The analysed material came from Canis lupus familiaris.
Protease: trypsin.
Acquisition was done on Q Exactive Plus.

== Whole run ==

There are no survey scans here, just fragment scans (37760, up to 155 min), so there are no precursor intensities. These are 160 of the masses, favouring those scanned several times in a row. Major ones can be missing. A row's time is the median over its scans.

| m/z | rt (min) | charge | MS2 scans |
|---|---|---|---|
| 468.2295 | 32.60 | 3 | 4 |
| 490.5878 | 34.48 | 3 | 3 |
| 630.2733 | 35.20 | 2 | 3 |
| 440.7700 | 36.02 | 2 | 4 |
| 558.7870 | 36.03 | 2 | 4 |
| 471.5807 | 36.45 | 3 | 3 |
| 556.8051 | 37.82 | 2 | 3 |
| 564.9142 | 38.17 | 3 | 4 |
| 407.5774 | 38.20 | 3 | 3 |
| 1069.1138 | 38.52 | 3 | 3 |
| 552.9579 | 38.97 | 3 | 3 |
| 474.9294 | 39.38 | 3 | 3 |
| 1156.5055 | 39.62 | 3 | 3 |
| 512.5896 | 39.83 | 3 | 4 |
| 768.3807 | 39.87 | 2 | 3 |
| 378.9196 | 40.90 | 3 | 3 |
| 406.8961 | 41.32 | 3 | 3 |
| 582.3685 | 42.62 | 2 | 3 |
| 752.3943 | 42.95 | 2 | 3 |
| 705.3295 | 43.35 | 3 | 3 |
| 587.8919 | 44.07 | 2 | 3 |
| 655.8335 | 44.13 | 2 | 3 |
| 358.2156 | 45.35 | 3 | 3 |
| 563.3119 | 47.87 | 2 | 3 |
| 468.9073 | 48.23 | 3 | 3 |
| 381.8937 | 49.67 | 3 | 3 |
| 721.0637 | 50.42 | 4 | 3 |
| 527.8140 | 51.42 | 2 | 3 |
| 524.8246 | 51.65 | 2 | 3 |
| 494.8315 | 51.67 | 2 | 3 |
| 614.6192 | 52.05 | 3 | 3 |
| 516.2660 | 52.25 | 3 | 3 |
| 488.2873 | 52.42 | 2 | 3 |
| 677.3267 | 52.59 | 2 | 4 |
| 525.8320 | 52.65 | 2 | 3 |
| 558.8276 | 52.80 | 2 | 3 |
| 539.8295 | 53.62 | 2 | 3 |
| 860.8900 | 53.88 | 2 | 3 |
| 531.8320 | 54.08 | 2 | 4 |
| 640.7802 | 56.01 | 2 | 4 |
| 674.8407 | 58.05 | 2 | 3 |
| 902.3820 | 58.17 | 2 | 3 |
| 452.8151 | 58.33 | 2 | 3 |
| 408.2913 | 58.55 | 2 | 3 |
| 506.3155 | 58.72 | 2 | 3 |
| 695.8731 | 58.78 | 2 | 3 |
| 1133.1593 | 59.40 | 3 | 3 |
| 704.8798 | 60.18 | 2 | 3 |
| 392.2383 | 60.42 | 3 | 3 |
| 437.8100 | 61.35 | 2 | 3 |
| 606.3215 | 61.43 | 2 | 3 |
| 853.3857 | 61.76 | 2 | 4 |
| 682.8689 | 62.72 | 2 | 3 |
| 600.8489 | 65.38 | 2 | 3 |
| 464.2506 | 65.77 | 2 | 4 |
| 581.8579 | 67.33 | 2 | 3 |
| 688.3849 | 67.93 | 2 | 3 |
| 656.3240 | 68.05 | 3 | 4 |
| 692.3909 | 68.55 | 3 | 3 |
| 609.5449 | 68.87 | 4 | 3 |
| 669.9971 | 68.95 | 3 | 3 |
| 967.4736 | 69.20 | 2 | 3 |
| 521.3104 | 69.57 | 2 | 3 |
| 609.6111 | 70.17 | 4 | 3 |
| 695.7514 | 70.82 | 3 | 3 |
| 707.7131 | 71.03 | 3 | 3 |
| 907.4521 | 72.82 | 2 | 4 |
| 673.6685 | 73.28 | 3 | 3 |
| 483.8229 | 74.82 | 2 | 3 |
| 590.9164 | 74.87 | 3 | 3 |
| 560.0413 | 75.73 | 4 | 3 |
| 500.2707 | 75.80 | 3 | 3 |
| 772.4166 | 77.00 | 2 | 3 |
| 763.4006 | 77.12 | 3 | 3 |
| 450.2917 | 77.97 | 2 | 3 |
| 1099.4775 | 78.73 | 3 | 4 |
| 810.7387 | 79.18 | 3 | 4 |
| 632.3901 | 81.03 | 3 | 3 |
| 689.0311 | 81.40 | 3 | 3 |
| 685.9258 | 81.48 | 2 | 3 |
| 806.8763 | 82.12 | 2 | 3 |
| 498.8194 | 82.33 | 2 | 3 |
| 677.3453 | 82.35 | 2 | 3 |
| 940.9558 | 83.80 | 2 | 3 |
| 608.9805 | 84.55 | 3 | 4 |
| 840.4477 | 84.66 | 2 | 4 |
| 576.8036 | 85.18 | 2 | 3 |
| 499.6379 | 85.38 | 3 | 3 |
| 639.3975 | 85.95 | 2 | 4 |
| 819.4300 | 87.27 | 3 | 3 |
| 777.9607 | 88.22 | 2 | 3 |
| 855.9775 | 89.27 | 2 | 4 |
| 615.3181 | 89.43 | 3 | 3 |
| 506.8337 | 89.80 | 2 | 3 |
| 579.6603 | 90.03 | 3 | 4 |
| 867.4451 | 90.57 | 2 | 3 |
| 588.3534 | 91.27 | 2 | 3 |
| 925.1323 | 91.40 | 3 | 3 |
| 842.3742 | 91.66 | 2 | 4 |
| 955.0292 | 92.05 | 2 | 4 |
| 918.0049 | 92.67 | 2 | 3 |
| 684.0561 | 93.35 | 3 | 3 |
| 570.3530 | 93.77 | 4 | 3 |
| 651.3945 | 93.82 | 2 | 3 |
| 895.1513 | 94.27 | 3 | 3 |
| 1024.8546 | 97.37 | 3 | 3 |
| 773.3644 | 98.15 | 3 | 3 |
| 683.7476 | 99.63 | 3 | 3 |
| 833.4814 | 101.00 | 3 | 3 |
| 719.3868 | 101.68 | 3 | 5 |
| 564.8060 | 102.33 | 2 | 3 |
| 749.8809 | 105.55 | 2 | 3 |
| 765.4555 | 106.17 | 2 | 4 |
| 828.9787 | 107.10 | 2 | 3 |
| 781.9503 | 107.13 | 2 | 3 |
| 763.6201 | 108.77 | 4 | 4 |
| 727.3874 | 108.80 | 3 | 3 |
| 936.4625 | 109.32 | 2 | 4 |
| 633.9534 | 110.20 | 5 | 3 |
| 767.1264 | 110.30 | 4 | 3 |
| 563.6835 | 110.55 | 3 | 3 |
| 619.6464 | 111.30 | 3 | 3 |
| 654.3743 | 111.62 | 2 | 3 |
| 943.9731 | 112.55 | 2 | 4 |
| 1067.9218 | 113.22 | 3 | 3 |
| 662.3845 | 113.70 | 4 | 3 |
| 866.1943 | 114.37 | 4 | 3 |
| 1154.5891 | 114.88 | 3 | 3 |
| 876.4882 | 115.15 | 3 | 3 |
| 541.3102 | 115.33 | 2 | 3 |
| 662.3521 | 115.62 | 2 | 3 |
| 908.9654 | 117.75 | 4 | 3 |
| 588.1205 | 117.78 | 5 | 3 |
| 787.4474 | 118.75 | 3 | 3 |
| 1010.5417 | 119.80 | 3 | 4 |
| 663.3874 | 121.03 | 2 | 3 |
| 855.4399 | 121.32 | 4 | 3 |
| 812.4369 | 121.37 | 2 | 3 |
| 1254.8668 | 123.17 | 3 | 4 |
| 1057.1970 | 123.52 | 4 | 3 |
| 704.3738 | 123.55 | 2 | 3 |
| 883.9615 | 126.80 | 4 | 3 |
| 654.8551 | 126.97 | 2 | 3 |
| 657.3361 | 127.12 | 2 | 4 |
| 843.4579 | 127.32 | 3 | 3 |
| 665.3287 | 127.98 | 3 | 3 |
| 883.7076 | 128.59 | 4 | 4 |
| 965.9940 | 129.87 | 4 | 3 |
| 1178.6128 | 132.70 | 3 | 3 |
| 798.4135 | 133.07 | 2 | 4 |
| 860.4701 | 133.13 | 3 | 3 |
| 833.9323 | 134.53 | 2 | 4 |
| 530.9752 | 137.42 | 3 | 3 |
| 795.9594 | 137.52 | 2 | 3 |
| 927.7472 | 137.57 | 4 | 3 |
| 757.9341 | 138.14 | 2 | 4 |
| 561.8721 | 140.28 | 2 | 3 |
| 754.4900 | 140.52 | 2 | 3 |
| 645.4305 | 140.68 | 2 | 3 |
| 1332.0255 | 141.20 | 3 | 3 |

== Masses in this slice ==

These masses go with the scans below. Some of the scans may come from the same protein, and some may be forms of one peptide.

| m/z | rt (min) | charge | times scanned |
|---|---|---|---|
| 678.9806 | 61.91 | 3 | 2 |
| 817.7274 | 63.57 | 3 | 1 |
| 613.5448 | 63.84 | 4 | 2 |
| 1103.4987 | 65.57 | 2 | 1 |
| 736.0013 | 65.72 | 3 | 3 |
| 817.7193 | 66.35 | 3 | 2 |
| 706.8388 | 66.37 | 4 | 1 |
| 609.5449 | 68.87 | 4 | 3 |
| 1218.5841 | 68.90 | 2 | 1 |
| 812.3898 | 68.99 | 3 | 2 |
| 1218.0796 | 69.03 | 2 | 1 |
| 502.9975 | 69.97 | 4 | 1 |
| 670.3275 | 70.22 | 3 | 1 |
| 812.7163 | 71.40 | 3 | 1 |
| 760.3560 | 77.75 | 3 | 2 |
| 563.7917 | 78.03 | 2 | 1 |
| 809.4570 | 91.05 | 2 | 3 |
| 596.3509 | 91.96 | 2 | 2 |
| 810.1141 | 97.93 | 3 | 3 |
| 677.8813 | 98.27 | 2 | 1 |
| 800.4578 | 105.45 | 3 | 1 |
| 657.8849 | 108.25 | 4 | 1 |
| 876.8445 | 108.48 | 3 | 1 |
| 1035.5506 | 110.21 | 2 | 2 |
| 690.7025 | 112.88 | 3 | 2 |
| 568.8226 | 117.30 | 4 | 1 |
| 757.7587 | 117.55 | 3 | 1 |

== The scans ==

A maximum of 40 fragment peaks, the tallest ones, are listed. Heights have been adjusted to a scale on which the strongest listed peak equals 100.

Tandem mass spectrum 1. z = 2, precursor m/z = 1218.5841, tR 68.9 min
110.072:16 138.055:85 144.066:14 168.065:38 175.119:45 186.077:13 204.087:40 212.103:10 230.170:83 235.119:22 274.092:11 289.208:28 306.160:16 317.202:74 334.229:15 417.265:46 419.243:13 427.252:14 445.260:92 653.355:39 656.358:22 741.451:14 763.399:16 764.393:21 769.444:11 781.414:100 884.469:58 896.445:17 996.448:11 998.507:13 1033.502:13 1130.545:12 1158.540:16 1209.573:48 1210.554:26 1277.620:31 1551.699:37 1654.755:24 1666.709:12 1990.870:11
Interpretation: [TMT6plex]-SQPNLDNC[Carbamidomethyl]PFHDQPHLMR with an M+1 precursor
Confidence: 0.99
Other possibilities: none close
Protein: Cystatin domain-containing protein (A0A8C0P7S5)
Assigned peaks: 110.072 imm. H | 175.119 y1+ | 212.103 int(PN) | 230.170 cleaved tag | 235.119 int(PH) | 289.208 a1+ | 306.160 y2+ | 317.202 b1+ | 417.265 a2+ | 419.243 y3+ | 427.252 b2-H2O+ | 445.260 b2+ | 653.355 y5+ | 656.358 b4+ | 741.451 a5+ | 764.393 y6-NH3+ | 769.444 b5+ | 781.414 y6+ | 884.469 b6+ | 896.445 y7+ | 998.507 b7+ | 1033.502 y8+ | 1130.545 a8+ | 1158.540 b8+ | 1209.573 precursor-NH3++ | 1277.620 y10+ | 1551.699 y12+ | 1654.755 b12+ | 1666.709 y13+

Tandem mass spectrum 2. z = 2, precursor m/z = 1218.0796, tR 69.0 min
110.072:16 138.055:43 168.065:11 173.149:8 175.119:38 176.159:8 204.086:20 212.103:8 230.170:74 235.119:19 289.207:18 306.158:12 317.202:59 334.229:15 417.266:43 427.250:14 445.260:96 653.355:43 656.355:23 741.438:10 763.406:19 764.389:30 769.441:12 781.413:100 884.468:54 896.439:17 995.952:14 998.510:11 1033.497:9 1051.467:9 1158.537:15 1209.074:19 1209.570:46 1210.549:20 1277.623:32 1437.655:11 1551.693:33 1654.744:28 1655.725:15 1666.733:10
Interpretation: [TMT6plex]-SQPNLDNC[Carbamidomethyl]PFHDQPHLMR
Confidence: 0.99
Other possibilities: none close
Protein: Cystatin domain-containing protein (A0A8C0P7S5)
Assigned peaks: 110.072 imm. H | 175.119 y1+ | 212.103 int(PN) | 230.170 cleaved tag | 235.119 int(PH) | 289.207 a1+ | 306.158 y2+ | 317.202 b1+ | 417.266 a2+ | 427.250 b2-H2O+ | 445.260 b2+ | 653.355 y5+ | 656.355 b4+ | 764.389 y6-NH3+ | 769.441 b5+ | 781.413 y6+ | 884.468 b6+ | 896.439 y7+ | 995.952 y16++ | 998.510 b7+ | 1033.497 y8+ | 1051.467 y17-NH3++ | 1158.537 b8+ | 1209.074 precursor-H2O++ | 1209.570 precursor-NH3++ | 1277.623 y10+ | 1437.655 y11+ | 1551.693 y12+ | 1654.744 b12+ | 1666.733 y13+

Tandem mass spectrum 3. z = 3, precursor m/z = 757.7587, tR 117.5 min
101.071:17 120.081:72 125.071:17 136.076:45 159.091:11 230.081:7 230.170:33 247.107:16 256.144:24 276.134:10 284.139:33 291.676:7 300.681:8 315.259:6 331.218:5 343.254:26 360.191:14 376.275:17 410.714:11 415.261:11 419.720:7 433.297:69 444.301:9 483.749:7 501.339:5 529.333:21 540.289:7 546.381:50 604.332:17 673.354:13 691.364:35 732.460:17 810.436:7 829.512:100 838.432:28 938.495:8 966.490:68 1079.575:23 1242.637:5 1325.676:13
Interpretation: [TMT6plex]-TLC[Carbamidomethyl]SFQIYTVPWLGK[TMT6plex]
Confidence: 0.99
Other possibilities: none close
Protein: Cystatin domain-containing protein (A0A8C0P7S5)
Assigned peaks: 101.071 imm. Q | 120.081 imm. F | 136.076 imm. Y | 159.091 imm. W | 230.170 cleaved tag | 256.144 int(PW-CO) | 276.134 int(FQ) | 284.139 int(PW) | 331.218 b1+ | 376.275 y1+ | 415.261 y5++ | 433.297 y2+ | 444.301 b2+ | 546.381 y3+ | 604.332 b3+ | 673.354 b4-H2O+ | 691.364 b4+ | 732.460 y4+ | 810.436 a5+ | 829.512 y5+ | 838.432 b5+ | 938.495 a6+ | 966.490 b6+ | 1079.575 b7+ | 1242.637 b8+ | 1325.676 b9-H2O+

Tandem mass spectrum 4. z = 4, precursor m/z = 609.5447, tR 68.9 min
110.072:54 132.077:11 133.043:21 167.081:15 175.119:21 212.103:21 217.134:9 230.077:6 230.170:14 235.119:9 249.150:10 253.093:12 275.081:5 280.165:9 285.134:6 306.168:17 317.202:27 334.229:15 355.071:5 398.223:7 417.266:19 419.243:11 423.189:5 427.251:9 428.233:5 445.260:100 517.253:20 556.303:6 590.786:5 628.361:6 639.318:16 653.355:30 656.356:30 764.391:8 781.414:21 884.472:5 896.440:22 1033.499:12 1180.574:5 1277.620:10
The same neutral mass as scan 2, in a different charge state and at about the same time. Shared peaks include scan 2's b4+, b6+, y1+, y5+, y6+, y7+, y8+ and y10+.
Interpretation: [TMT6plex]-SQPNLDNC[Carbamidomethyl]PFHDQPHLMR
Confidence: 0.99
Other possibilities: none close
Protein: Cystatin domain-containing protein (A0A8C0P7S5)
Assigned peaks: 110.072 imm. H | 133.043 imm. C(cam) | 175.119 y1+ | 212.103 int(PN) | 230.077 int(DN) | 230.170 cleaved tag | 235.119 int(PH) | 253.093 int(HD) | 275.081 int(NC[Carbamidomethyl]) | 285.134 int(FH) | 317.202 b1+ | 417.266 a2+ | 419.243 y3+ | 427.251 b2-H2O+ | 428.233 b2-NH3+ | 445.260 b2+ | 517.253 y8++ | 556.303 y4+ | 590.786 y9++ | 628.361 a4+ | 639.318 y10++ | 653.355 y5+ | 656.356 b4+ | 764.391 y6-NH3+ | 781.414 y6+ | 884.472 b6+ | 896.440 y7+ | 1033.499 y8+ | 1180.574 y9+ | 1277.620 y10+

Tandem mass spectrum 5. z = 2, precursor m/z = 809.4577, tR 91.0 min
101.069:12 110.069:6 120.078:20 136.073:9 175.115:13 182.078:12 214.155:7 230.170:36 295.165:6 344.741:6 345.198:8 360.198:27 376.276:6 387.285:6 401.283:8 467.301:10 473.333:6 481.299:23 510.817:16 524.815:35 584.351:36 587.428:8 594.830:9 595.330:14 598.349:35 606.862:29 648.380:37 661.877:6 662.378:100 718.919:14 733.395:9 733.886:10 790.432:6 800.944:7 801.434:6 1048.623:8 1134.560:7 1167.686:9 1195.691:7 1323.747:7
Interpretation: [TMT6plex]-K[TMT6plex]TLC[Carbamidomethyl]SFQIY
Confidence: 0.99
Other possibilities: none close
Protein: Cystatin domain-containing protein (A0A8C0P7S5)
Assigned peaks: 230.170 cleaved tag | 295.165 y2+ | 481.299 b4++ | 524.815 b5++ | 587.428 b1+ | 598.349 b6++ | 662.378 b7++ | 718.919 b8++ | 800.944 precursor-NH3++ | 1048.623 b5+ | 1195.691 b6+ | 1323.747 b7+

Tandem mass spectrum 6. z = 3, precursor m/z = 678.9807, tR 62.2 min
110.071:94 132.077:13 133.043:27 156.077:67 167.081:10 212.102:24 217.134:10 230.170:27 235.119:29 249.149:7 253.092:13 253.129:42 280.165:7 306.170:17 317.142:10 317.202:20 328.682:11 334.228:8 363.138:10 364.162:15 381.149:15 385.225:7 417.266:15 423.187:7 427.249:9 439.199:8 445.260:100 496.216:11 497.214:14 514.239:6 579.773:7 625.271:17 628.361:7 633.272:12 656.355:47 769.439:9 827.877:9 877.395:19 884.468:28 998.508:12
Compared with scan 2, this peptide measures about 400.22 Da lighter. The peaks in common include that scan's b1+, b2+, b4+, b5+, b6+ and b7+. Moved by the same mass: that scan's y5+ to 253.129 (y2+ here), y7+ to 496.216 (y4+ here), y8+ to 633.272 (y5+ here), y10+ to 877.395 (y7+ here).
Interpretation: [TMT6plex]-SQPNLDNC[Carbamidomethyl]PFHDQPH
Confidence: 0.99
Other possibilities: none close
Protein: Cystatin domain-containing protein (A0A8C0P7S5)
Assigned peaks: 110.071 imm. H | 133.043 imm. C(cam) | 156.077 y1+ | 212.102 int(PN) | 230.170 cleaved tag | 235.119 y2-H2O+ | 253.092 int(HD) | 253.129 y2+ | 317.142 y5++ | 317.202 b1+ | 364.162 y3-NH3+ | 381.149 int(HDQ) | 417.266 a2+ | 427.249 b2-H2O+ | 439.199 y7++ | 445.260 b2+ | 496.216 y4+ | 497.214 int(PFHD) | 625.271 int(PFHDQ) | 628.361 a4+ | 633.272 y5+ | 656.355 b4+ | 769.439 b5+ | 827.877 b12++ | 877.395 y7+ | 884.468 b6+ | 998.508 b7+

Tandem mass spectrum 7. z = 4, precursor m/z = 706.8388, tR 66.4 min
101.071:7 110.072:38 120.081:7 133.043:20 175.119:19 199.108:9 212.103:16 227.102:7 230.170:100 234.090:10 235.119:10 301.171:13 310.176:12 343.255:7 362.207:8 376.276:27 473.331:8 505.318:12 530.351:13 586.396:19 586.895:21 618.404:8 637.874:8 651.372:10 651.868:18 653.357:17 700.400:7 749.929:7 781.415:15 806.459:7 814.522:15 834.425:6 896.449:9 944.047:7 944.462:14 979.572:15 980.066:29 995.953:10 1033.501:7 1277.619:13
Relative to scan 4, this peptide measures about 389.18 Da heavier. Recurring here: that scan's y1+, y5+, y6+, y7+, y8+ and y10+. Moved by the same mass: that scan's b2+ to 834.425 (b5+ here).
Interpretation: C[Carbamidomethyl]TK[TMT6plex]SQPNLDNC[Carbamidomethyl]PFHDQPHLMR
Confidence: 0.90
Other possibilities: none close
Protein: Cystatin domain-containing protein (A0A8C0P7S5)
Assigned peaks: 101.071 imm. Q | 110.072 imm. H | 120.081 imm. F | 133.043 a1+ | 175.119 y1+ | 230.170 cleaved tag | 234.090 a2+ | 301.171 b3-H2O++ | 310.176 b3++ | 653.357 y5+ | 781.415 y6+ | 834.425 b5+ | 896.449 y7+ | 995.953 y16++ | 1033.501 y8+ | 1277.619 y10+

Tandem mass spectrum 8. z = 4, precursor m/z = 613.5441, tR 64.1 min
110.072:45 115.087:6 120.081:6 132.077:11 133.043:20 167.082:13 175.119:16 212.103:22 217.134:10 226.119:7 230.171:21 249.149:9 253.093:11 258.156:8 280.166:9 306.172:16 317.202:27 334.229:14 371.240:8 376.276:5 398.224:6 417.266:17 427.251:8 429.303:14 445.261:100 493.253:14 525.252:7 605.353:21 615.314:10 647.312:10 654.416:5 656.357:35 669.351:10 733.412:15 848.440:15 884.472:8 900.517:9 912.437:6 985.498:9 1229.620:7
Relative to scan 4, the neutral mass is about 16.00 Da heavier. Shared peaks include scan 4's b1+, b2+, b4+, b6+ and y1+. Shifted by that mass, divided by the ion's charge: scan 4's y5+ to 669.351, y7+ to 912.437, y8++ to 525.252, y10++ to 647.312.
Interpretation: [TMT6plex]-SQPNLDNC[Carbamidomethyl]PFHDQPHLM[Oxidation]R
Confidence: 0.98
Other possibilities: none close
Protein: Cystatin domain-containing protein (A0A8C0P7S5)
Assigned peaks: 110.072 imm. H | 120.081 imm. F | 133.043 imm. C(cam) | 175.119 y1+ | 212.103 int(PN) | 226.119 int(QP) | 230.171 cleaved tag | 253.093 int(HD) | 258.156 y2-CH4SO+ | 317.202 b1+ | 371.240 y3-CH4SO+ | 417.266 a2+ | 427.251 b2-H2O+ | 445.261 b2+ | 493.253 y8-CH4SO++ | 525.252 y8++ | 605.353 y5-CH4SO+ | 615.314 y10-CH4SO++ | 647.312 y10++ | 656.357 b4+ | 669.351 y5+ | 733.412 y6-CH4SO+ | 848.440 y7-CH4SO+ | 884.472 b6+ | 912.437 y7+ | 985.498 y8-CH4SO+ | 1229.620 y10-CH4SO+

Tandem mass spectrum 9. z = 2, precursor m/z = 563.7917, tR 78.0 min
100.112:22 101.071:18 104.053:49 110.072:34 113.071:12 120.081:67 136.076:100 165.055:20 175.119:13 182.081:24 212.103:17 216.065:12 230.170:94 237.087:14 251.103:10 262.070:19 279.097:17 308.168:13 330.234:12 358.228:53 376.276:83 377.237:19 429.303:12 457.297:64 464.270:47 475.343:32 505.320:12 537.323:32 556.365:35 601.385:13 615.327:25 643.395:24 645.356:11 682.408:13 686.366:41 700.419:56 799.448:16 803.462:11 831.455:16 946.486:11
Interpretation: [TMT6plex]-QVVSGMNY
Confidence: 0.99
Other possibilities: none close
Protein: Cystatin domain-containing protein (A0A8C0P7S5)
Assigned peaks: 101.071 imm. Q | 104.053 imm. M | 136.076 imm. Y | 182.081 y1+ | 230.170 cleaved tag | 279.097 y2-NH3+ | 330.234 a1+ | 358.228 b1+ | 429.303 a2+ | 457.297 b2+ | 556.365 b3+ | 643.395 b4+ | 682.408 b5-H2O+ | 700.419 b5+ | 803.462 a6+ | 831.455 b6+

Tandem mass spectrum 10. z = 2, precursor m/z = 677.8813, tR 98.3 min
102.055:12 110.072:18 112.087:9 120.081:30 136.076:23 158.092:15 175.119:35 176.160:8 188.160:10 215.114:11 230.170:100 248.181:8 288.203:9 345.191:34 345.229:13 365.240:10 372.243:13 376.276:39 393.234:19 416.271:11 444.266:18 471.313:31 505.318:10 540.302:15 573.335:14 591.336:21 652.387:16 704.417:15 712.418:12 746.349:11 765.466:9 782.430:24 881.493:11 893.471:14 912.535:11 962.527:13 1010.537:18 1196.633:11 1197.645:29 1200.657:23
Interpretation: [TMT6plex]-YFLEVEIGR
Confidence: 0.99
Other possibilities: none close
Protein: Cystatin domain-containing protein (A0A8C0P7S5)
Assigned peaks: 102.055 imm. E | 112.087 imm. R-NH3 | 120.081 imm. F | 136.076 imm. Y | 158.092 y1-NH3+ | 175.119 y1+ | 215.114 y2-NH3+ | 230.170 cleaved tag | 345.229 y3+ | 365.240 a1+ | 393.234 b1+ | 540.302 b2+ | 573.335 y5+ | 782.430 b4+ | 881.493 b5+ | 962.527 y8+ | 1010.537 b6+

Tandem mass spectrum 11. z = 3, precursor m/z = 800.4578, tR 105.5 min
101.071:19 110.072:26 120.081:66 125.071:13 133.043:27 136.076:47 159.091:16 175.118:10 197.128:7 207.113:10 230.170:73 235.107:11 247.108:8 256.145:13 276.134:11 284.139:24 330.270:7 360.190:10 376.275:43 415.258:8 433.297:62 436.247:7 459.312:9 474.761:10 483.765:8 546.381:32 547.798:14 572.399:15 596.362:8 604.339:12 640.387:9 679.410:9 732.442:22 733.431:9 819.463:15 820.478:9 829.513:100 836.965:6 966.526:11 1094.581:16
Against scan 3, this peptide measures about 128.10 Da heavier. Recurring here: that scan's y1+, y2+, y3+, y5+ and y5++. Shifted by that mass: that scan's b1+ to 459.312 (b2+ here), b2+ to 572.399 (b3+ here), b4+ to 819.463 (b5+ here), b5+ to 966.526 (b6+ here), b6+ to 1094.581 (b7+ here).
Interpretation: K[TMT6plex]TLC[Carbamidomethyl]SFQIYTVPWLGK[TMT6plex]
Confidence: 0.85
Other possibilities: [TMT6plex]-KTLC[Carbamidomethyl]SFQIYTVPWLGK[TMT6plex] 0.15
Same sequence; the site is what is uncertain.
Protein: Cystatin domain-containing protein (A0A8C0P7S5)
Assigned peaks under the best match: 101.071 imm. Q | 120.081 imm. F | 133.043 imm. C(cam) | 136.076 imm. Y | 159.091 imm. W | 197.128 int(VP) | 207.113 int(SF-CO) | 230.170 cleaved tag | 235.107 int(SF) | 256.145 int(PW-CO) | 276.134 int(FQ) | 284.139 int(PW) | 330.270 a1+ | 376.275 y1+ | 415.258 y5++ | 433.297 y2+ | 459.312 b2+ | 474.761 b6-H2O++ | 483.765 b6++ | 546.381 y3+ | 547.798 b7++ | 572.399 b3+ | 604.339 b8++ | 819.463 b5+ | 829.513 y5+ | 966.526 b6+ | 1094.581 b7+

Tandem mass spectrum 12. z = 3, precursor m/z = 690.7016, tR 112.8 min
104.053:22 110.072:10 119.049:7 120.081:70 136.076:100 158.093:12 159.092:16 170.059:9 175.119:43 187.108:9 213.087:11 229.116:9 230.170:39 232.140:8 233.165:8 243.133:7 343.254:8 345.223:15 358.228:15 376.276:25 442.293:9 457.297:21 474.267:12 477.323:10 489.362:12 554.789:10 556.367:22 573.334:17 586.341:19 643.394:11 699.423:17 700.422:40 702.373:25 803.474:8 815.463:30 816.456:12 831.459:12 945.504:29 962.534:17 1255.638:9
Compared with scan 10, the neutral mass is about 715.33 Da heavier. The peaks in common include scan 10's y1+, y3+, y5+ and y8+. Moved by the same mass: scan 10's b2+ to 1255.638 (b9+ here).
Interpretation: [TMT6plex]-QVVSGMNYFLEVEIGR
Confidence: 0.99
Other possibilities: none close
Protein: Cystatin domain-containing protein (A0A8C0P7S5)
Assigned peaks: 104.053 imm. M | 120.081 imm. F | 136.076 imm. Y | 158.093 y1-NH3+ | 175.119 y1+ | 187.108 int(VS) | 229.116 int(EV) | 230.170 cleaved tag | 232.140 y2+ | 243.133 int(LE) | 345.223 y3+ | 358.228 b1+ | 457.297 b2+ | 474.267 y4+ | 554.789 y9-NH3++ | 556.367 b3+ | 573.334 y5+ | 643.394 b4+ | 700.422 b5+ | 702.373 y6+ | 815.463 y7+ | 831.459 b6+ | 945.504 b7+ | 962.534 y8+ | 1255.638 b9+

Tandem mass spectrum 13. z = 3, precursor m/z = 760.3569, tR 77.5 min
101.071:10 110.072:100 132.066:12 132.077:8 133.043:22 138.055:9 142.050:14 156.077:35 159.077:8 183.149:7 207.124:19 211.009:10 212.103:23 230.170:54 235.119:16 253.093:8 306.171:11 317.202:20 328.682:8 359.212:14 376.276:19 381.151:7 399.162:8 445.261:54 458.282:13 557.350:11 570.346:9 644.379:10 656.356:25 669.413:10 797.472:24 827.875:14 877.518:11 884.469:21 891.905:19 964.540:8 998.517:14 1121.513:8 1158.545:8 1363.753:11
Relative to scan 2, this peptide measures about 156.10 Da lighter. Recurring here: that scan's b1+, b2+, b4+, b6+, b7+ and b8+. Shifted by that mass: that scan's y10+ to 1121.513 (y9+ here).
Interpretation: [TMT6plex]-SQPNLDNC[Carbamidomethyl]PFHDQPHLM
Confidence: 0.99
Other possibilities: none close
Protein: Cystatin domain-containing protein (A0A8C0P7S5)
Assigned peaks: 101.071 imm. Q | 110.072 imm. H | 133.043 imm. C(cam) | 230.170 cleaved tag | 317.202 b1+ | 381.151 int(HDQ) | 445.261 b2+ | 656.356 b4+ | 827.875 b12++ | 884.469 b6+ | 891.905 b13++ | 998.517 b7+ | 1121.513 y9+ | 1158.545 b8+

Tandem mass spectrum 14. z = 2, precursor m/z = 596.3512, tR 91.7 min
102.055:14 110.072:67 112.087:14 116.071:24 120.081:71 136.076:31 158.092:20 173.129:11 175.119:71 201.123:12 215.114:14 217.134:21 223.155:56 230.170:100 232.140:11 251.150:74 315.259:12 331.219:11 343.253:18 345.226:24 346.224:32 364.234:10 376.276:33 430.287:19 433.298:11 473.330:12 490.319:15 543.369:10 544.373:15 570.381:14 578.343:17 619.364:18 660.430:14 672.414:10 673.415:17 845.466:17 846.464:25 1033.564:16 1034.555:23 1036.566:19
Against scan 10, this peptide measures about 163.06 Da lighter. Shared peaks include that scan's y1+ and y3+. Moved by the same mass: scan 10's b4+ to 619.364 (b3+ here).
Interpretation: [TMT6plex]-FLEVEIGR
Confidence: 0.98
Other possibilities: none close
Protein: Cystatin domain-containing protein (A0A8C0P7S5)
Assigned peaks: 102.055 imm. E | 112.087 imm. R-NH3 | 120.081 imm. F | 158.092 y1-NH3+ | 175.119 y1+ | 215.114 y2-NH3+ | 230.170 cleaved tag | 232.140 y2+ | 345.226 y3+ | 490.319 b2+ | 619.364 b3+

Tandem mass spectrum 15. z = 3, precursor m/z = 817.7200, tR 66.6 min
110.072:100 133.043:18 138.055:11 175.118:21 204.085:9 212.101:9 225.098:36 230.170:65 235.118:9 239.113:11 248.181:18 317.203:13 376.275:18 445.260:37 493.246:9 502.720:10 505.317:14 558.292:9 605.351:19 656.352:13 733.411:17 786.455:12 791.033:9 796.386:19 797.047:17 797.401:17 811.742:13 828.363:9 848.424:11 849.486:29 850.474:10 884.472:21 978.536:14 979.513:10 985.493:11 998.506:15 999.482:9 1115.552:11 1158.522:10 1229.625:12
Same neutral mass as scan 8, at another charge, but 3 min later. Shared peaks include that scan's b1+, b2+, b4+, b6+ and y1+.
Interpretation: [TMT6plex]-SQPNLDNC[Carbamidomethyl]PFHDQPHLM[Oxidation]R
Confidence: 0.90
Other possibilities: none close
Protein: Cystatin domain-containing protein (A0A8C0P7S5)
Assigned peaks: 110.072 imm. H | 133.043 imm. C(cam) | 175.118 y1+ | 230.170 cleaved tag | 317.203 b1+ | 445.260 b2+ | 605.351 y5-CH4SO+ | 656.352 b4+ | 733.411 y6-CH4SO+ | 796.386 precursor-CH4SO+++ | 797.401 y6+ | 884.472 b6+ | 985.493 y8-CH4SO+ | 998.506 b7+ | 1158.522 b8+

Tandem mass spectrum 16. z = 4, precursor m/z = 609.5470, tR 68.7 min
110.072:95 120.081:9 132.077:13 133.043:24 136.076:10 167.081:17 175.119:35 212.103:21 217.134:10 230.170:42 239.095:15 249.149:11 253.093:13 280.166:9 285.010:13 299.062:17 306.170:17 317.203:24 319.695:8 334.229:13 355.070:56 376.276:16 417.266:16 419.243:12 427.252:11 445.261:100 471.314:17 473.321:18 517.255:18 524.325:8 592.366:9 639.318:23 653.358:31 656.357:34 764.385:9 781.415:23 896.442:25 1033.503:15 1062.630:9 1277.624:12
Same precursor as scan 4 and at about the same time. The peaks in common include that scan's y3+, y5+, y6+, y7+, y8+, y8++, y10+ and y10++.
Interpretation: [TMT6plex]-SQPNLDNC[Carbamidomethyl]PFHDQPHLMR
Confidence: 0.99
Other possibilities: none close
Protein: Cystatin domain-containing protein (A0A8C0P7S5)
Assigned peaks: 110.072 imm. H | 120.081 imm. F | 133.043 imm. C(cam) | 175.119 y1+ | 212.103 int(PN) | 230.170 cleaved tag | 253.093 int(HD) | 317.203 b1+ | 417.266 a2+ | 419.243 y3+ | 427.252 b2-H2O+ | 445.261 b2+ | 517.255 y8++ | 639.318 y10++ | 653.358 y5+ | 656.357 b4+ | 764.385 y6-NH3+ | 781.415 y6+ | 896.442 y7+ | 1033.503 y8+ | 1277.624 y10+

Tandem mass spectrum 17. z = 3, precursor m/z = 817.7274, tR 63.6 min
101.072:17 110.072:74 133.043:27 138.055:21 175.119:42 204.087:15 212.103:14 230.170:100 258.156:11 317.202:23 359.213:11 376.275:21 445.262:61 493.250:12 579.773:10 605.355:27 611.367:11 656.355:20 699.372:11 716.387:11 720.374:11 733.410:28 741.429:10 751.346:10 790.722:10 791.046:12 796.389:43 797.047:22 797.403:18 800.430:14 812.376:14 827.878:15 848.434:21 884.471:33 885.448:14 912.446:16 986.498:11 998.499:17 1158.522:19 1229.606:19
The same neutral mass as scan 8, at another charge. Recurring here: scan 8's b1+, b2+, b4+, b6+, y1+ and y7+.
Interpretation: [TMT6plex]-SQPNLDNC[Carbamidomethyl]PFHDQPHLM[Oxidation]R
Confidence: 0.85
Other possibilities: none close
Protein: Cystatin domain-containing protein (A0A8C0P7S5)
Assigned peaks: 101.072 imm. Q | 110.072 imm. H | 133.043 imm. C(cam) | 175.119 y1+ | 230.170 cleaved tag | 258.156 y2-CH4SO+ | 317.202 b1+ | 445.262 b2+ | 605.355 y5-CH4SO+ | 656.355 b4+ | 733.410 y6-CH4SO+ | 796.389 precursor-CH4SO+++ | 797.403 y6+ | 827.878 b12++ | 848.434 y7-CH4SO+ | 884.471 b6+ | 912.446 y7+ | 998.499 b7+ | 1158.522 b8+

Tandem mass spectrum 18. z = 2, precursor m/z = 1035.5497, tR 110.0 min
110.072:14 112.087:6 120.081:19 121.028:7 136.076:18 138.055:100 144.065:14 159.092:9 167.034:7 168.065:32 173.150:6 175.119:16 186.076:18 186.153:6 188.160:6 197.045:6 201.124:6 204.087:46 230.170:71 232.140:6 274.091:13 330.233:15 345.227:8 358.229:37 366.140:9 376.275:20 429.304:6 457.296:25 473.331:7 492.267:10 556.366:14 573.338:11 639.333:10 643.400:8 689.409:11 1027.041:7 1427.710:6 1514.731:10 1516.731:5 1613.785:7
The same neutral mass as scan 12, in a different charge state, but 3 min earlier. The peaks in common include that scan's b1+, b2+, b3+, b4+, y1+, y2+, y3+ and y5+.
Interpretation: [TMT6plex]-QVVSGMNYFLEVEIGR
Confidence: 0.99
Other possibilities: none close
Protein: Cystatin domain-containing protein (A0A8C0P7S5)
Assigned peaks: 112.087 imm. R-NH3 | 120.081 imm. F | 136.076 imm. Y | 175.119 y1+ | 230.170 cleaved tag | 232.140 y2+ | 330.233 a1+ | 345.227 y3+ | 358.229 b1+ | 429.304 a2+ | 457.296 b2+ | 556.366 b3+ | 573.338 y5+ | 643.400 b4+ | 1027.041 precursor-NH3++ | 1427.710 y12+ | 1514.731 y13+ | 1613.785 y14+

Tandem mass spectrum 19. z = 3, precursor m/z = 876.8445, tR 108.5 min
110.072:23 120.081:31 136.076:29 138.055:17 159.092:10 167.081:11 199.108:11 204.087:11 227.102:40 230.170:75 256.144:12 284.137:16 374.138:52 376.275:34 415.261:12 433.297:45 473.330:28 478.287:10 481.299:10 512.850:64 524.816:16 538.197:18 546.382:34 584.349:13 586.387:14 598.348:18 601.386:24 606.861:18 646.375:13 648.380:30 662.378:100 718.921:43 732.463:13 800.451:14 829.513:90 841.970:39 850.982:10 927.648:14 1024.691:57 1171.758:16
Against scan 11, the neutral mass is about 229.16 Da heavier. Recurring here: scan 11's y1+, y2+, y3+, y5+ and y5++. Moved by the same mass, divided by the ion's charge: scan 11's b6++ to 598.348, b7++ to 662.378, b8++ to 718.921.
Interpretation: [TMT6plex]-K[TMT6plex]TLC[Carbamidomethyl]SFQIYTVPWLGK[TMT6plex]
Confidence: 0.99
Other possibilities: none close
Protein: Cystatin domain-containing protein (A0A8C0P7S5)
Assigned peaks: 120.081 imm. F | 136.076 imm. Y | 159.092 imm. W | 230.170 cleaved tag | 256.144 int(PW-CO) | 284.137 int(PW) | 376.275 y1+ | 415.261 y5++ | 433.297 y2+ | 481.299 b4++ | 524.816 b5++ | 546.382 y3+ | 598.348 b6++ | 662.378 b7++ | 718.921 b8++ | 732.463 y4+ | 800.451 b9++ | 829.513 y5+ | 841.970 b10-H2O++ | 850.982 b10++

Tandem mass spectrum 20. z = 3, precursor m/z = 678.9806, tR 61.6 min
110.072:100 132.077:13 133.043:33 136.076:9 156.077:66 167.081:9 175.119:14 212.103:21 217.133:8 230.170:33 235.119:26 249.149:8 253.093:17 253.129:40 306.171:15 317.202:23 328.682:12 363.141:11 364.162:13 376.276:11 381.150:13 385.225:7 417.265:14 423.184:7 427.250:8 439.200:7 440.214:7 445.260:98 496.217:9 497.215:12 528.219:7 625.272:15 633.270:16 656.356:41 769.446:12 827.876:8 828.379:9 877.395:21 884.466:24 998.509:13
The same precursor as scan 6. Shared peaks include scan 6's b7+, b12++, y1+, y2+, y4+, y5+, y7+ and y7++.
Interpretation: [TMT6plex]-SQPNLDNC[Carbamidomethyl]PFHDQPH
Confidence: 0.99
Other possibilities: none close
Protein: Cystatin domain-containing protein (A0A8C0P7S5)
Assigned peaks: 110.072 imm. H | 133.043 imm. C(cam) | 156.077 y1+ | 212.103 int(PN) | 230.170 cleaved tag | 235.119 y2-H2O+ | 253.093 int(HD) | 253.129 y2+ | 317.202 b1+ | 364.162 y3-NH3+ | 381.150 int(HDQ) | 417.265 a2+ | 427.250 b2-H2O+ | 439.200 y7++ | 440.214 int(PNLD) | 445.260 b2+ | 496.217 y4+ | 497.215 int(PFHD) | 528.219 int(FHDQ) | 625.272 int(PFHDQ) | 633.270 y5+ | 656.356 b4+ | 769.446 b5+ | 827.876 b12++ | 828.379 b12++ M+1 | 877.395 y7+ | 884.466 b6+ | 998.509 b7+

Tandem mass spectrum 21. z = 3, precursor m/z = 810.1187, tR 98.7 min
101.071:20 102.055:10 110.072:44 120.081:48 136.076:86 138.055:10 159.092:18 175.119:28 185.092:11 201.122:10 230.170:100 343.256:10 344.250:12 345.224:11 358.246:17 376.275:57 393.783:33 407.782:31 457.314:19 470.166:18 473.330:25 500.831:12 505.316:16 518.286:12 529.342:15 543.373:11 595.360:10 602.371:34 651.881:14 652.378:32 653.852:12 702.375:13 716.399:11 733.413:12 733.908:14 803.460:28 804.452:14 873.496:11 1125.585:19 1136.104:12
Interpretation: [TMT6plex]-K[TMT6plex]QVVSGMNYFLEVEIGR with an M+1 precursor
Confidence: 0.55
Other possibilities: [TMT6plex]-K[TMT6plex]QVVSGMN[Deamidated]YFLEVEIGR 0.30
The extra dalton could be deamidation or an isotope peak.
Protein: Cystatin domain-containing protein (A0A8C0P7S5)
Assigned peaks under the best match: 101.071 imm. Q | 102.055 imm. E | 120.081 imm. F | 136.076 imm. Y | 175.119 y1+ | 230.170 cleaved tag | 345.224 y3+ | 358.246 b2++ | 407.782 b3++ | 457.314 b4++ | 500.831 b5++ | 529.342 b6++ | 651.881 b8++ | 652.378 b8++ M+1 | 702.375 y6+ | 733.413 b9++ | 733.908 b9++ M+1 | 1125.585 y9+

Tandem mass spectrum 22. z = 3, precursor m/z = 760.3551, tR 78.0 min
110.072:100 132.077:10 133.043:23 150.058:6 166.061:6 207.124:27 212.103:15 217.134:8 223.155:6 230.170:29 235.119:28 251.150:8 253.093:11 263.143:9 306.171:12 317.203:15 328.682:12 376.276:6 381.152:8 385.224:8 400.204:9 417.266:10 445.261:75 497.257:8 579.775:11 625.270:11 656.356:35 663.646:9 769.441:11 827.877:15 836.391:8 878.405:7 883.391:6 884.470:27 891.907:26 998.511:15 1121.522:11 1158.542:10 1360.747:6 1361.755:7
Same precursor as scan 13. Recurring here: that scan's b2+, b4+, b6+, b7+, b8+, b12++, b13++ and y9+.
Interpretation: [TMT6plex]-SQPNLDNC[Carbamidomethyl]PFHDQPHLM
Confidence: 0.99
Other possibilities: none close
Protein: Cystatin domain-containing protein (A0A8C0P7S5)
Assigned peaks: 110.072 imm. H | 133.043 imm. C(cam) | 150.058 y1+ | 207.124 int(PH-CO) | 212.103 int(PN) | 223.155 int(HL-CO) | 230.170 cleaved tag | 235.119 int(PH) | 251.150 int(HL) | 253.093 int(HD) | 263.143 y2+ | 317.203 b1+ | 381.152 int(HDQ) | 400.204 y3+ | 417.266 a2+ | 445.261 b2+ | 497.257 y4+ | 625.270 int(PFHDQ) | 656.356 b4+ | 769.441 b5+ | 827.877 b12++ | 883.391 b13-NH3++ | 884.470 b6+ | 891.907 b13++ | 998.511 b7+ | 1121.522 y9+ | 1158.542 b8+

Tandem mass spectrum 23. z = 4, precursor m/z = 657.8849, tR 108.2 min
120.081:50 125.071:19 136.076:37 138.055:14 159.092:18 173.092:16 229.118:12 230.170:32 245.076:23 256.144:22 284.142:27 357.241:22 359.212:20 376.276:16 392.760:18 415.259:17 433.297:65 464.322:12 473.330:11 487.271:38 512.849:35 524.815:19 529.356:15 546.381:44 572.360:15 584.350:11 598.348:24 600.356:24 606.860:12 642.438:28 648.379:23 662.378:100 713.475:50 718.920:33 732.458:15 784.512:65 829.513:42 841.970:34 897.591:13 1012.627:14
Same neutral mass as scan 19, at another charge and at about the same time. Shared peaks include scan 19's b7++, b8++, y1+, y2+, y3+, y4+, y5+ and y5++.
Interpretation: [TMT6plex]-K[TMT6plex]TLC[Carbamidomethyl]SFQIYTVPWLGK[TMT6plex]
Confidence: 0.99
Other possibilities: none close
Protein: Cystatin domain-containing protein (A0A8C0P7S5)
Assigned peaks: 120.081 imm. F | 136.076 imm. Y | 159.092 imm. W | 230.170 cleaved tag | 256.144 int(PW-CO) | 284.142 int(PW) | 376.276 y1+ | 415.259 y5++ | 433.297 y2+ | 524.815 b5++ | 529.356 y3-NH3+ | 546.381 y3+ | 598.348 b6++ | 662.378 b7++ | 718.920 b8++ | 732.458 y4+ | 829.513 y5+ | 841.970 b10-H2O++

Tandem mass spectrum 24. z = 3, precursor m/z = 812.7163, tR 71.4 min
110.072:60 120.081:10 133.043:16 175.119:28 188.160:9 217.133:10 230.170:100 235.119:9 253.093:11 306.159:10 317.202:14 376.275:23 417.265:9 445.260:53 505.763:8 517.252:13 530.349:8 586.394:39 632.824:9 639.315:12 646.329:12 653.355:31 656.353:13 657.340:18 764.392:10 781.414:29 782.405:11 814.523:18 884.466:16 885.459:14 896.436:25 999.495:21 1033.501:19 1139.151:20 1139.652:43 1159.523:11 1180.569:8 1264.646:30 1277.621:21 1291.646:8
Against scan 16, the neutral mass is about 0.97 Da heavier. Recurring here: that scan's y1+, y5+, y6+, y7+, y8+, y8++, y10+ and y10++.
Interpretation: [TMT6plex]-SQPNLDN[Deamidated]C[Carbamidomethyl]PFHDQPHLMR
Confidence: 0.65
Other possibilities: [TMT6plex]-SQPN[Deamidated]LDNC[Carbamidomethyl]PFHDQPHLMR 0.30
Same sequence; the site is what is uncertain.
Protein: Cystatin domain-containing protein (A0A8C0P7S5)
Assigned peaks under the best match: 110.072 imm. H | 120.081 imm. F | 133.043 imm. C(cam) | 175.119 y1+ | 230.170 cleaved tag | 235.119 int(PH) | 253.093 int(HD) | 306.159 y2+ | 317.202 b1+ | 417.265 a2+ | 445.260 b2+ | 517.252 y8++ | 639.315 y10++ | 653.355 y5+ | 656.353 b4+ | 764.392 y6-NH3+ | 781.414 y6+ | 884.466 b6+ | 896.436 y7+ | 999.495 b7+ | 1033.501 y8+ | 1159.523 b8+ | 1180.569 y9+ | 1277.621 y10+

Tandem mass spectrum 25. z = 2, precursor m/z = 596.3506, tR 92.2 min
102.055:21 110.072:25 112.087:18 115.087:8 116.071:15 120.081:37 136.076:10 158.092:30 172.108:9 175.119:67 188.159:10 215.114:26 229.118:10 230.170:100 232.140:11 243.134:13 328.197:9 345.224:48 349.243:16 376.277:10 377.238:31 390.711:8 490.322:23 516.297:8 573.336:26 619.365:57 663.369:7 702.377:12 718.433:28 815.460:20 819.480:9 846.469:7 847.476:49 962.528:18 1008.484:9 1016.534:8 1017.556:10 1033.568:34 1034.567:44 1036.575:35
Same precursor as scan 14. Shared peaks include that scan's b2+, b3+, y1+, y2+ and y3+.
Interpretation: [TMT6plex]-FLEVEIGR
Confidence: 0.99
Other possibilities: none close
Protein: Cystatin domain-containing protein (A0A8C0P7S5)
Assigned peaks: 102.055 imm. E | 112.087 imm. R-NH3 | 120.081 imm. F | 158.092 y1-NH3+ | 175.119 y1+ | 215.114 y2-NH3+ | 229.118 int(EV) | 230.170 cleaved tag | 232.140 y2+ | 243.134 int(LE) | 328.197 y3-NH3+ | 345.224 y3+ | 349.243 a1+ | 377.238 b1+ | 490.322 b2+ | 573.336 y5+ | 619.365 b3+ | 702.377 y6+ | 718.433 b4+ | 815.460 y7+ | 819.480 a5+ | 847.476 b5+

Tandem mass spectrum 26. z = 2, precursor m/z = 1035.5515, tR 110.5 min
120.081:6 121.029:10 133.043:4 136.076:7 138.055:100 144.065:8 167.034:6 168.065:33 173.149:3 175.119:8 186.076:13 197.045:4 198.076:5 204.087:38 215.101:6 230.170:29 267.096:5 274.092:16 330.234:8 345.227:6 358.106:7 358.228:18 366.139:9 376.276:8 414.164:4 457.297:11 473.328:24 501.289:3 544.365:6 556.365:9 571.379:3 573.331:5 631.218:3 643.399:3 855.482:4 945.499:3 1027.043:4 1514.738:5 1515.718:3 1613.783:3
The same precursor as scan 18. Recurring here: scan 18's b2+, b3+, b4+, y1+, y3+, y5+, y13+ and y14+.
Interpretation: [TMT6plex]-QVVSGMNYFLEVEIGR
Confidence: 0.99
Other possibilities: none close
Protein: Cystatin domain-containing protein (A0A8C0P7S5)
Assigned peaks: 120.081 imm. F | 136.076 imm. Y | 175.119 y1+ | 230.170 cleaved tag | 330.234 a1+ | 345.227 y3+ | 358.228 b1+ | 457.297 b2+ | 556.365 b3+ | 573.331 y5+ | 643.399 b4+ | 945.499 b7+ | 1027.043 precursor-NH3++ | 1514.738 y13+ | 1613.783 y14+

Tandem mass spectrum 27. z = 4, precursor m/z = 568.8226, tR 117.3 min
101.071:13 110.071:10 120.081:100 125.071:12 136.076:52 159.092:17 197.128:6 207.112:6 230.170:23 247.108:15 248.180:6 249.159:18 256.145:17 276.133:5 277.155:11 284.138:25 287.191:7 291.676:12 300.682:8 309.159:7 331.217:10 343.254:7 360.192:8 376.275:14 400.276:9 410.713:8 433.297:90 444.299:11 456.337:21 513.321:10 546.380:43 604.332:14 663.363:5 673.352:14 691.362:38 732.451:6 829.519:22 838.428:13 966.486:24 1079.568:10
Interpretation: [TMT6plex]-TLC[Carbamidomethyl]SFQIYTVPWLGK[TMT6plex] with an M+1 precursor
Confidence: 0.99
Other possibilities: none close
Protein: Cystatin domain-containing protein (A0A8C0P7S5)
Assigned peaks: 101.071 imm. Q | 120.081 imm. F | 136.076 imm. Y | 159.092 imm. W | 197.128 int(VP) | 230.170 cleaved tag | 249.159 int(IY-CO) | 256.145 int(PW-CO) | 276.133 int(FQ) | 277.155 int(IY) | 284.138 int(PW) | 331.217 b1+ | 376.275 y1+ | 433.297 y2+ | 444.299 b2+ | 546.380 y3+ | 604.332 b3+ | 663.363 a4+ | 673.352 b4-H2O+ | 691.362 b4+ | 732.451 y4+ | 829.519 y5+ | 838.428 b5+ | 966.486 b6+ | 1079.568 b7+

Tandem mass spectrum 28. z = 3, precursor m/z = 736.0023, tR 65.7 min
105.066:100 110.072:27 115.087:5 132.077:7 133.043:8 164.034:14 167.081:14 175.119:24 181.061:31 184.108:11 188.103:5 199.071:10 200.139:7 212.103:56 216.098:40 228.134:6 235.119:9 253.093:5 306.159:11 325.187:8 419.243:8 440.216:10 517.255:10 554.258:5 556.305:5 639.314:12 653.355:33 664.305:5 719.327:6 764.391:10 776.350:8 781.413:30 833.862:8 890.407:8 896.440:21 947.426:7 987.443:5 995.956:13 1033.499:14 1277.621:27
Relative to scan 2, this peptide measures about 229.16 Da lighter. Recurring here: that scan's y1+, y2+, y5+, y6+, y7+, y8+, y10+ and y16++. Shifted by that mass: scan 2's b2+ to 216.098.
Interpretation: SQPNLDNC[Carbamidomethyl]PFHDQPHLMR
Confidence: 0.99
Other possibilities: none close
Protein: Cystatin domain-containing protein (A0A8C0P7S5)
Assigned peaks: 110.072 imm. H | 133.043 imm. C(cam) | 175.119 y1+ | 184.108 int(PN-CO) | 188.103 a2+ | 199.071 b2-NH3+ | 200.139 int(NL-CO) | 212.103 int(PN) | 216.098 b2+ | 228.134 int(NL) | 235.119 int(PH) | 253.093 int(HD) | 306.159 y2+ | 325.187 int(PNL) | 419.243 y3+ | 440.216 int(PNLD) | 517.255 y8++ | 554.258 int(PNLDN) | 556.305 y4+ | 639.314 y10++ | 653.355 y5+ | 664.305 y16+++ | 719.327 y11++ | 764.391 y6-NH3+ | 776.350 y12++ | 781.413 y6+ | 833.862 y13++ | 890.407 y14++ | 896.440 y7+ | 947.426 y15++ | 987.443 y16-NH3++ | 995.956 y16++ | 1033.499 y8+ | 1277.621 y10+

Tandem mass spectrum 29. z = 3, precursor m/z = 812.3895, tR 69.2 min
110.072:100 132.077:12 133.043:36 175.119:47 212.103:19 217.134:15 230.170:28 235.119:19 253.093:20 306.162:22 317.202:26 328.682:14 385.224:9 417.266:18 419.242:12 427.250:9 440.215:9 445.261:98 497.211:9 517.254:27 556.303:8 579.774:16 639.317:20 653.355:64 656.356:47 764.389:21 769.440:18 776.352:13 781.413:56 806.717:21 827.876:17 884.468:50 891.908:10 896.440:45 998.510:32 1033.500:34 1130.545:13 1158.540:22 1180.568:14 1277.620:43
The same neutral mass as scan 2, at another charge and at about the same time. Recurring here: that scan's b8+, y1+, y2+, y5+, y6+, y7+, y8+ and y10+.
Interpretation: [TMT6plex]-SQPNLDNC[Carbamidomethyl]PFHDQPHLMR
Confidence: 0.99
Other possibilities: none close
Protein: Cystatin domain-containing protein (A0A8C0P7S5)
Assigned peaks: 110.072 imm. H | 133.043 imm. C(cam) | 175.119 y1+ | 212.103 int(PN) | 230.170 cleaved tag | 235.119 int(PH) | 253.093 int(HD) | 306.162 y2+ | 317.202 b1+ | 417.266 a2+ | 419.242 y3+ | 427.250 b2-H2O+ | 440.215 y7-NH3++ | 445.261 b2+ | 497.211 int(PFHD) | 517.254 y8++ | 556.303 y4+ | 639.317 y10++ | 653.355 y5+ | 656.356 b4+ | 764.389 y6-NH3+ | 769.440 b5+ | 776.352 y12++ | 781.413 y6+ | 806.717 precursor-NH3+++ | 827.876 b12++ | 884.468 b6+ | 891.908 b13++ | 896.440 y7+ | 998.510 b7+ | 1033.500 y8+ | 1130.545 a8+ | 1158.540 b8+ | 1180.568 y9+ | 1277.620 y10+

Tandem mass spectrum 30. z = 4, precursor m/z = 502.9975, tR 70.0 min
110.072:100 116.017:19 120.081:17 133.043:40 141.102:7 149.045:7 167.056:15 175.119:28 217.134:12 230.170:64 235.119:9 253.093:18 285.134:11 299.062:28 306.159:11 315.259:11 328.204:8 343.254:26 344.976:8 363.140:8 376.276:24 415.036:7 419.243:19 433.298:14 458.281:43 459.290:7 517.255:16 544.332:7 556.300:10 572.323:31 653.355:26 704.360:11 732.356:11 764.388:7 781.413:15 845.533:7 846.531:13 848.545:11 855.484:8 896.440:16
Relative to scan 28, the neutral mass is about 197.02 Da lighter. Shared peaks include that scan's y1+, y2+, y3+, y4+, y5+, y6+, y7+ and y8++.
Interpretation: [TMT6plex]-LDNC[Carbamidomethyl]PFHDQPHLMR
Confidence: 0.99
Other possibilities: none close
Protein: Cystatin domain-containing protein (A0A8C0P7S5)
Assigned peaks: 110.072 imm. H | 120.081 imm. F | 133.043 imm. C(cam) | 175.119 y1+ | 230.170 cleaved tag | 235.119 int(PH) | 253.093 int(HD) | 285.134 int(FH) | 306.159 y2+ | 315.259 a1+ | 343.254 b1+ | 419.243 y3+ | 458.281 b2+ | 517.255 y8++ | 544.332 a3+ | 556.300 y4+ | 572.323 b3+ | 653.355 y5+ | 704.360 a4+ | 732.356 b4+ | 764.388 y6-NH3+ | 781.413 y6+ | 896.440 y7+

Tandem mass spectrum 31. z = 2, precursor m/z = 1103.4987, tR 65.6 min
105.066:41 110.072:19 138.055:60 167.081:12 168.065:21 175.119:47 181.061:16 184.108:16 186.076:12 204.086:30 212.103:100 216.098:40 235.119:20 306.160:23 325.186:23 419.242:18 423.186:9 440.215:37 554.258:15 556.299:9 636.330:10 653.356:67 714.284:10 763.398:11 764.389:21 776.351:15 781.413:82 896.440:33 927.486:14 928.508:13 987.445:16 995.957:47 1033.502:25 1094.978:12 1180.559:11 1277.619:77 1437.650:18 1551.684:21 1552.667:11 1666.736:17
Same neutral mass as scan 28, in a different charge state and at about the same time. Recurring here: that scan's y4+, y5+, y6+, y7+, y8+, y10+, y12++ and y16++.
Interpretation: SQPNLDNC[Carbamidomethyl]PFHDQPHLMR
Confidence: 0.99
Other possibilities: none close
Protein: Cystatin domain-containing protein (A0A8C0P7S5)
Assigned peaks: 110.072 imm. H | 175.119 y1+ | 184.108 int(PN-CO) | 212.103 int(PN) | 216.098 b2+ | 235.119 int(PH) | 306.160 y2+ | 325.186 int(PNL) | 419.242 y3+ | 440.215 int(PNLD) | 554.258 int(PNLDN) | 556.299 y4+ | 636.330 y5-NH3+ | 653.356 y5+ | 714.284 int(PNLDNC[Carbamidomethyl]) | 764.389 y6-NH3+ | 776.351 y12++ | 781.413 y6+ | 896.440 y7+ | 987.445 y16-NH3++ | 995.957 y16++ | 1033.502 y8+ | 1094.978 precursor-NH3++ | 1180.559 y9+ | 1277.619 y10+ | 1437.650 y11+ | 1551.684 y12+ | 1666.736 y13+

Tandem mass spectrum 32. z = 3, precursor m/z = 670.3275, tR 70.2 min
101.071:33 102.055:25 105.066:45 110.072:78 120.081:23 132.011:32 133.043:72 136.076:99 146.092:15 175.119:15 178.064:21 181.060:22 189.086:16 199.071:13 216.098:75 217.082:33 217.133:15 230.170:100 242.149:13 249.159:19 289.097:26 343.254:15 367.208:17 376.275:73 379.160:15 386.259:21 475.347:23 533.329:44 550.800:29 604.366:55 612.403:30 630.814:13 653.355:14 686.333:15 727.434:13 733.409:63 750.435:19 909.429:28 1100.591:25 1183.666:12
Interpretation: [TMT6plex]-LDNC[Carbamidomethyl]PFHDQPHLMR
Confidence: 0.40
Other possibilities: none close
Protein: Cystatin domain-containing protein (A0A8C0P7S5), if the peptide is right
Assigned peaks: 101.071 imm. Q | 110.072 imm. H | 120.081 imm. F | 133.043 imm. C(cam) | 175.119 y1+ | 230.170 cleaved tag | 343.254 b1+ | 653.355 y5+ | 909.429 b13-NH3++

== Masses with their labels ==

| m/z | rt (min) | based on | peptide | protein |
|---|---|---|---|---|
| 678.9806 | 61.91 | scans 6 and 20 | [TMT6plex]-SQPNLDNC[Carbamidomethyl]PFHDQPH | Cystatin domain-containing protein (A0A8C0P7S5) |
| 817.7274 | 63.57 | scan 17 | [TMT6plex]-SQPNLDNC[Carbamidomethyl]PFHDQPHLM[Oxidation]R | Cystatin domain-containing protein (A0A8C0P7S5) |
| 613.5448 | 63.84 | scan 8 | [TMT6plex]-SQPNLDNC[Carbamidomethyl]PFHDQPHLM[Oxidation]R | Cystatin domain-containing protein (A0A8C0P7S5) |
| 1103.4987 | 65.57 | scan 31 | SQPNLDNC[Carbamidomethyl]PFHDQPHLMR | Cystatin domain-containing protein (A0A8C0P7S5) |
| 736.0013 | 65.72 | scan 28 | SQPNLDNC[Carbamidomethyl]PFHDQPHLMR | Cystatin domain-containing protein (A0A8C0P7S5) |
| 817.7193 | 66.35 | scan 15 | [TMT6plex]-SQPNLDNC[Carbamidomethyl]PFHDQPHLM[Oxidation]R | Cystatin domain-containing protein (A0A8C0P7S5) |
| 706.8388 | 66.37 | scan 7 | C[Carbamidomethyl]TK[TMT6plex]SQPNLDNC[Carbamidomethyl]PFHDQPHLMR | Cystatin domain-containing protein (A0A8C0P7S5) |
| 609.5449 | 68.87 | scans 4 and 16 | [TMT6plex]-SQPNLDNC[Carbamidomethyl]PFHDQPHLMR | Cystatin domain-containing protein (A0A8C0P7S5) |
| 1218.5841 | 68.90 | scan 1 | [TMT6plex]-SQPNLDNC[Carbamidomethyl]PFHDQPHLMR with an M+1 precursor | Cystatin domain-containing protein (A0A8C0P7S5) |
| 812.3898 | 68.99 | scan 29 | [TMT6plex]-SQPNLDNC[Carbamidomethyl]PFHDQPHLMR | Cystatin domain-containing protein (A0A8C0P7S5) |
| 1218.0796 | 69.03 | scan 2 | [TMT6plex]-SQPNLDNC[Carbamidomethyl]PFHDQPHLMR | Cystatin domain-containing protein (A0A8C0P7S5) |
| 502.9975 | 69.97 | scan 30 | [TMT6plex]-LDNC[Carbamidomethyl]PFHDQPHLMR | Cystatin domain-containing protein (A0A8C0P7S5) |
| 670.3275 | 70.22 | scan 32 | [TMT6plex]-LDNC[Carbamidomethyl]PFHDQPHLMR (only a guess) | Cystatin domain-containing protein (A0A8C0P7S5), if the peptide is right |
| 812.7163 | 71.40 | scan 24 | [TMT6plex]-SQPNLDN[Deamidated]C[Carbamidomethyl]PFHDQPHLMR (site uncertain) | Cystatin domain-containing protein (A0A8C0P7S5) |
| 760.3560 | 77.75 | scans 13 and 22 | [TMT6plex]-SQPNLDNC[Carbamidomethyl]PFHDQPHLM | Cystatin domain-containing protein (A0A8C0P7S5) |
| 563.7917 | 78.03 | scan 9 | [TMT6plex]-QVVSGMNY | Cystatin domain-containing protein (A0A8C0P7S5) |
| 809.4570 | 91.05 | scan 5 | [TMT6plex]-K[TMT6plex]TLC[Carbamidomethyl]SFQIY | Cystatin domain-containing protein (A0A8C0P7S5) |
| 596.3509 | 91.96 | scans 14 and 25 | [TMT6plex]-FLEVEIGR | Cystatin domain-containing protein (A0A8C0P7S5) |
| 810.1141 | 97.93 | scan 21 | [TMT6plex]-K[TMT6plex]QVVSGMNYFLEVEIGR with an M+1 precursor (uncertain) | Cystatin domain-containing protein (A0A8C0P7S5) |
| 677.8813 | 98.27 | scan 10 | [TMT6plex]-YFLEVEIGR | Cystatin domain-containing protein (A0A8C0P7S5) |
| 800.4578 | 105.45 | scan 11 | K[TMT6plex]TLC[Carbamidomethyl]SFQIYTVPWLGK[TMT6plex] (site uncertain) | Cystatin domain-containing protein (A0A8C0P7S5) |
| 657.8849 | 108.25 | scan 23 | [TMT6plex]-K[TMT6plex]TLC[Carbamidomethyl]SFQIYTVPWLGK[TMT6plex] | Cystatin domain-containing protein (A0A8C0P7S5) |
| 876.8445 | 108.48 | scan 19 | [TMT6plex]-K[TMT6plex]TLC[Carbamidomethyl]SFQIYTVPWLGK[TMT6plex] | Cystatin domain-containing protein (A0A8C0P7S5) |
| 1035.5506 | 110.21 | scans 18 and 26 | [TMT6plex]-QVVSGMNYFLEVEIGR | Cystatin domain-containing protein (A0A8C0P7S5) |
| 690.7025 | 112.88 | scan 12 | [TMT6plex]-QVVSGMNYFLEVEIGR | Cystatin domain-containing protein (A0A8C0P7S5) |
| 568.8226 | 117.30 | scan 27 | [TMT6plex]-TLC[Carbamidomethyl]SFQIYTVPWLGK[TMT6plex] with an M+1 precursor | Cystatin domain-containing protein (A0A8C0P7S5) |
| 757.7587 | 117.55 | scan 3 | [TMT6plex]-TLC[Carbamidomethyl]SFQIYTVPWLGK[TMT6plex] | Cystatin domain-containing protein (A0A8C0P7S5) |

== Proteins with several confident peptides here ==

- Scans 1, 2, 3, 4, 5, 6, 7, 8, 9, 10, 11, 12, 13, 14, 15, 16, 17, 18, 19, 20, 21, 22, 23, 24, 25, 26, 27, 28, 29, 30 and 31: 13 peptides of Cystatin domain-containing protein (A0A8C0P7S5). These scans cover residues 238-254 and 257-293 of its 304 residues. Scan 32 may belong here too.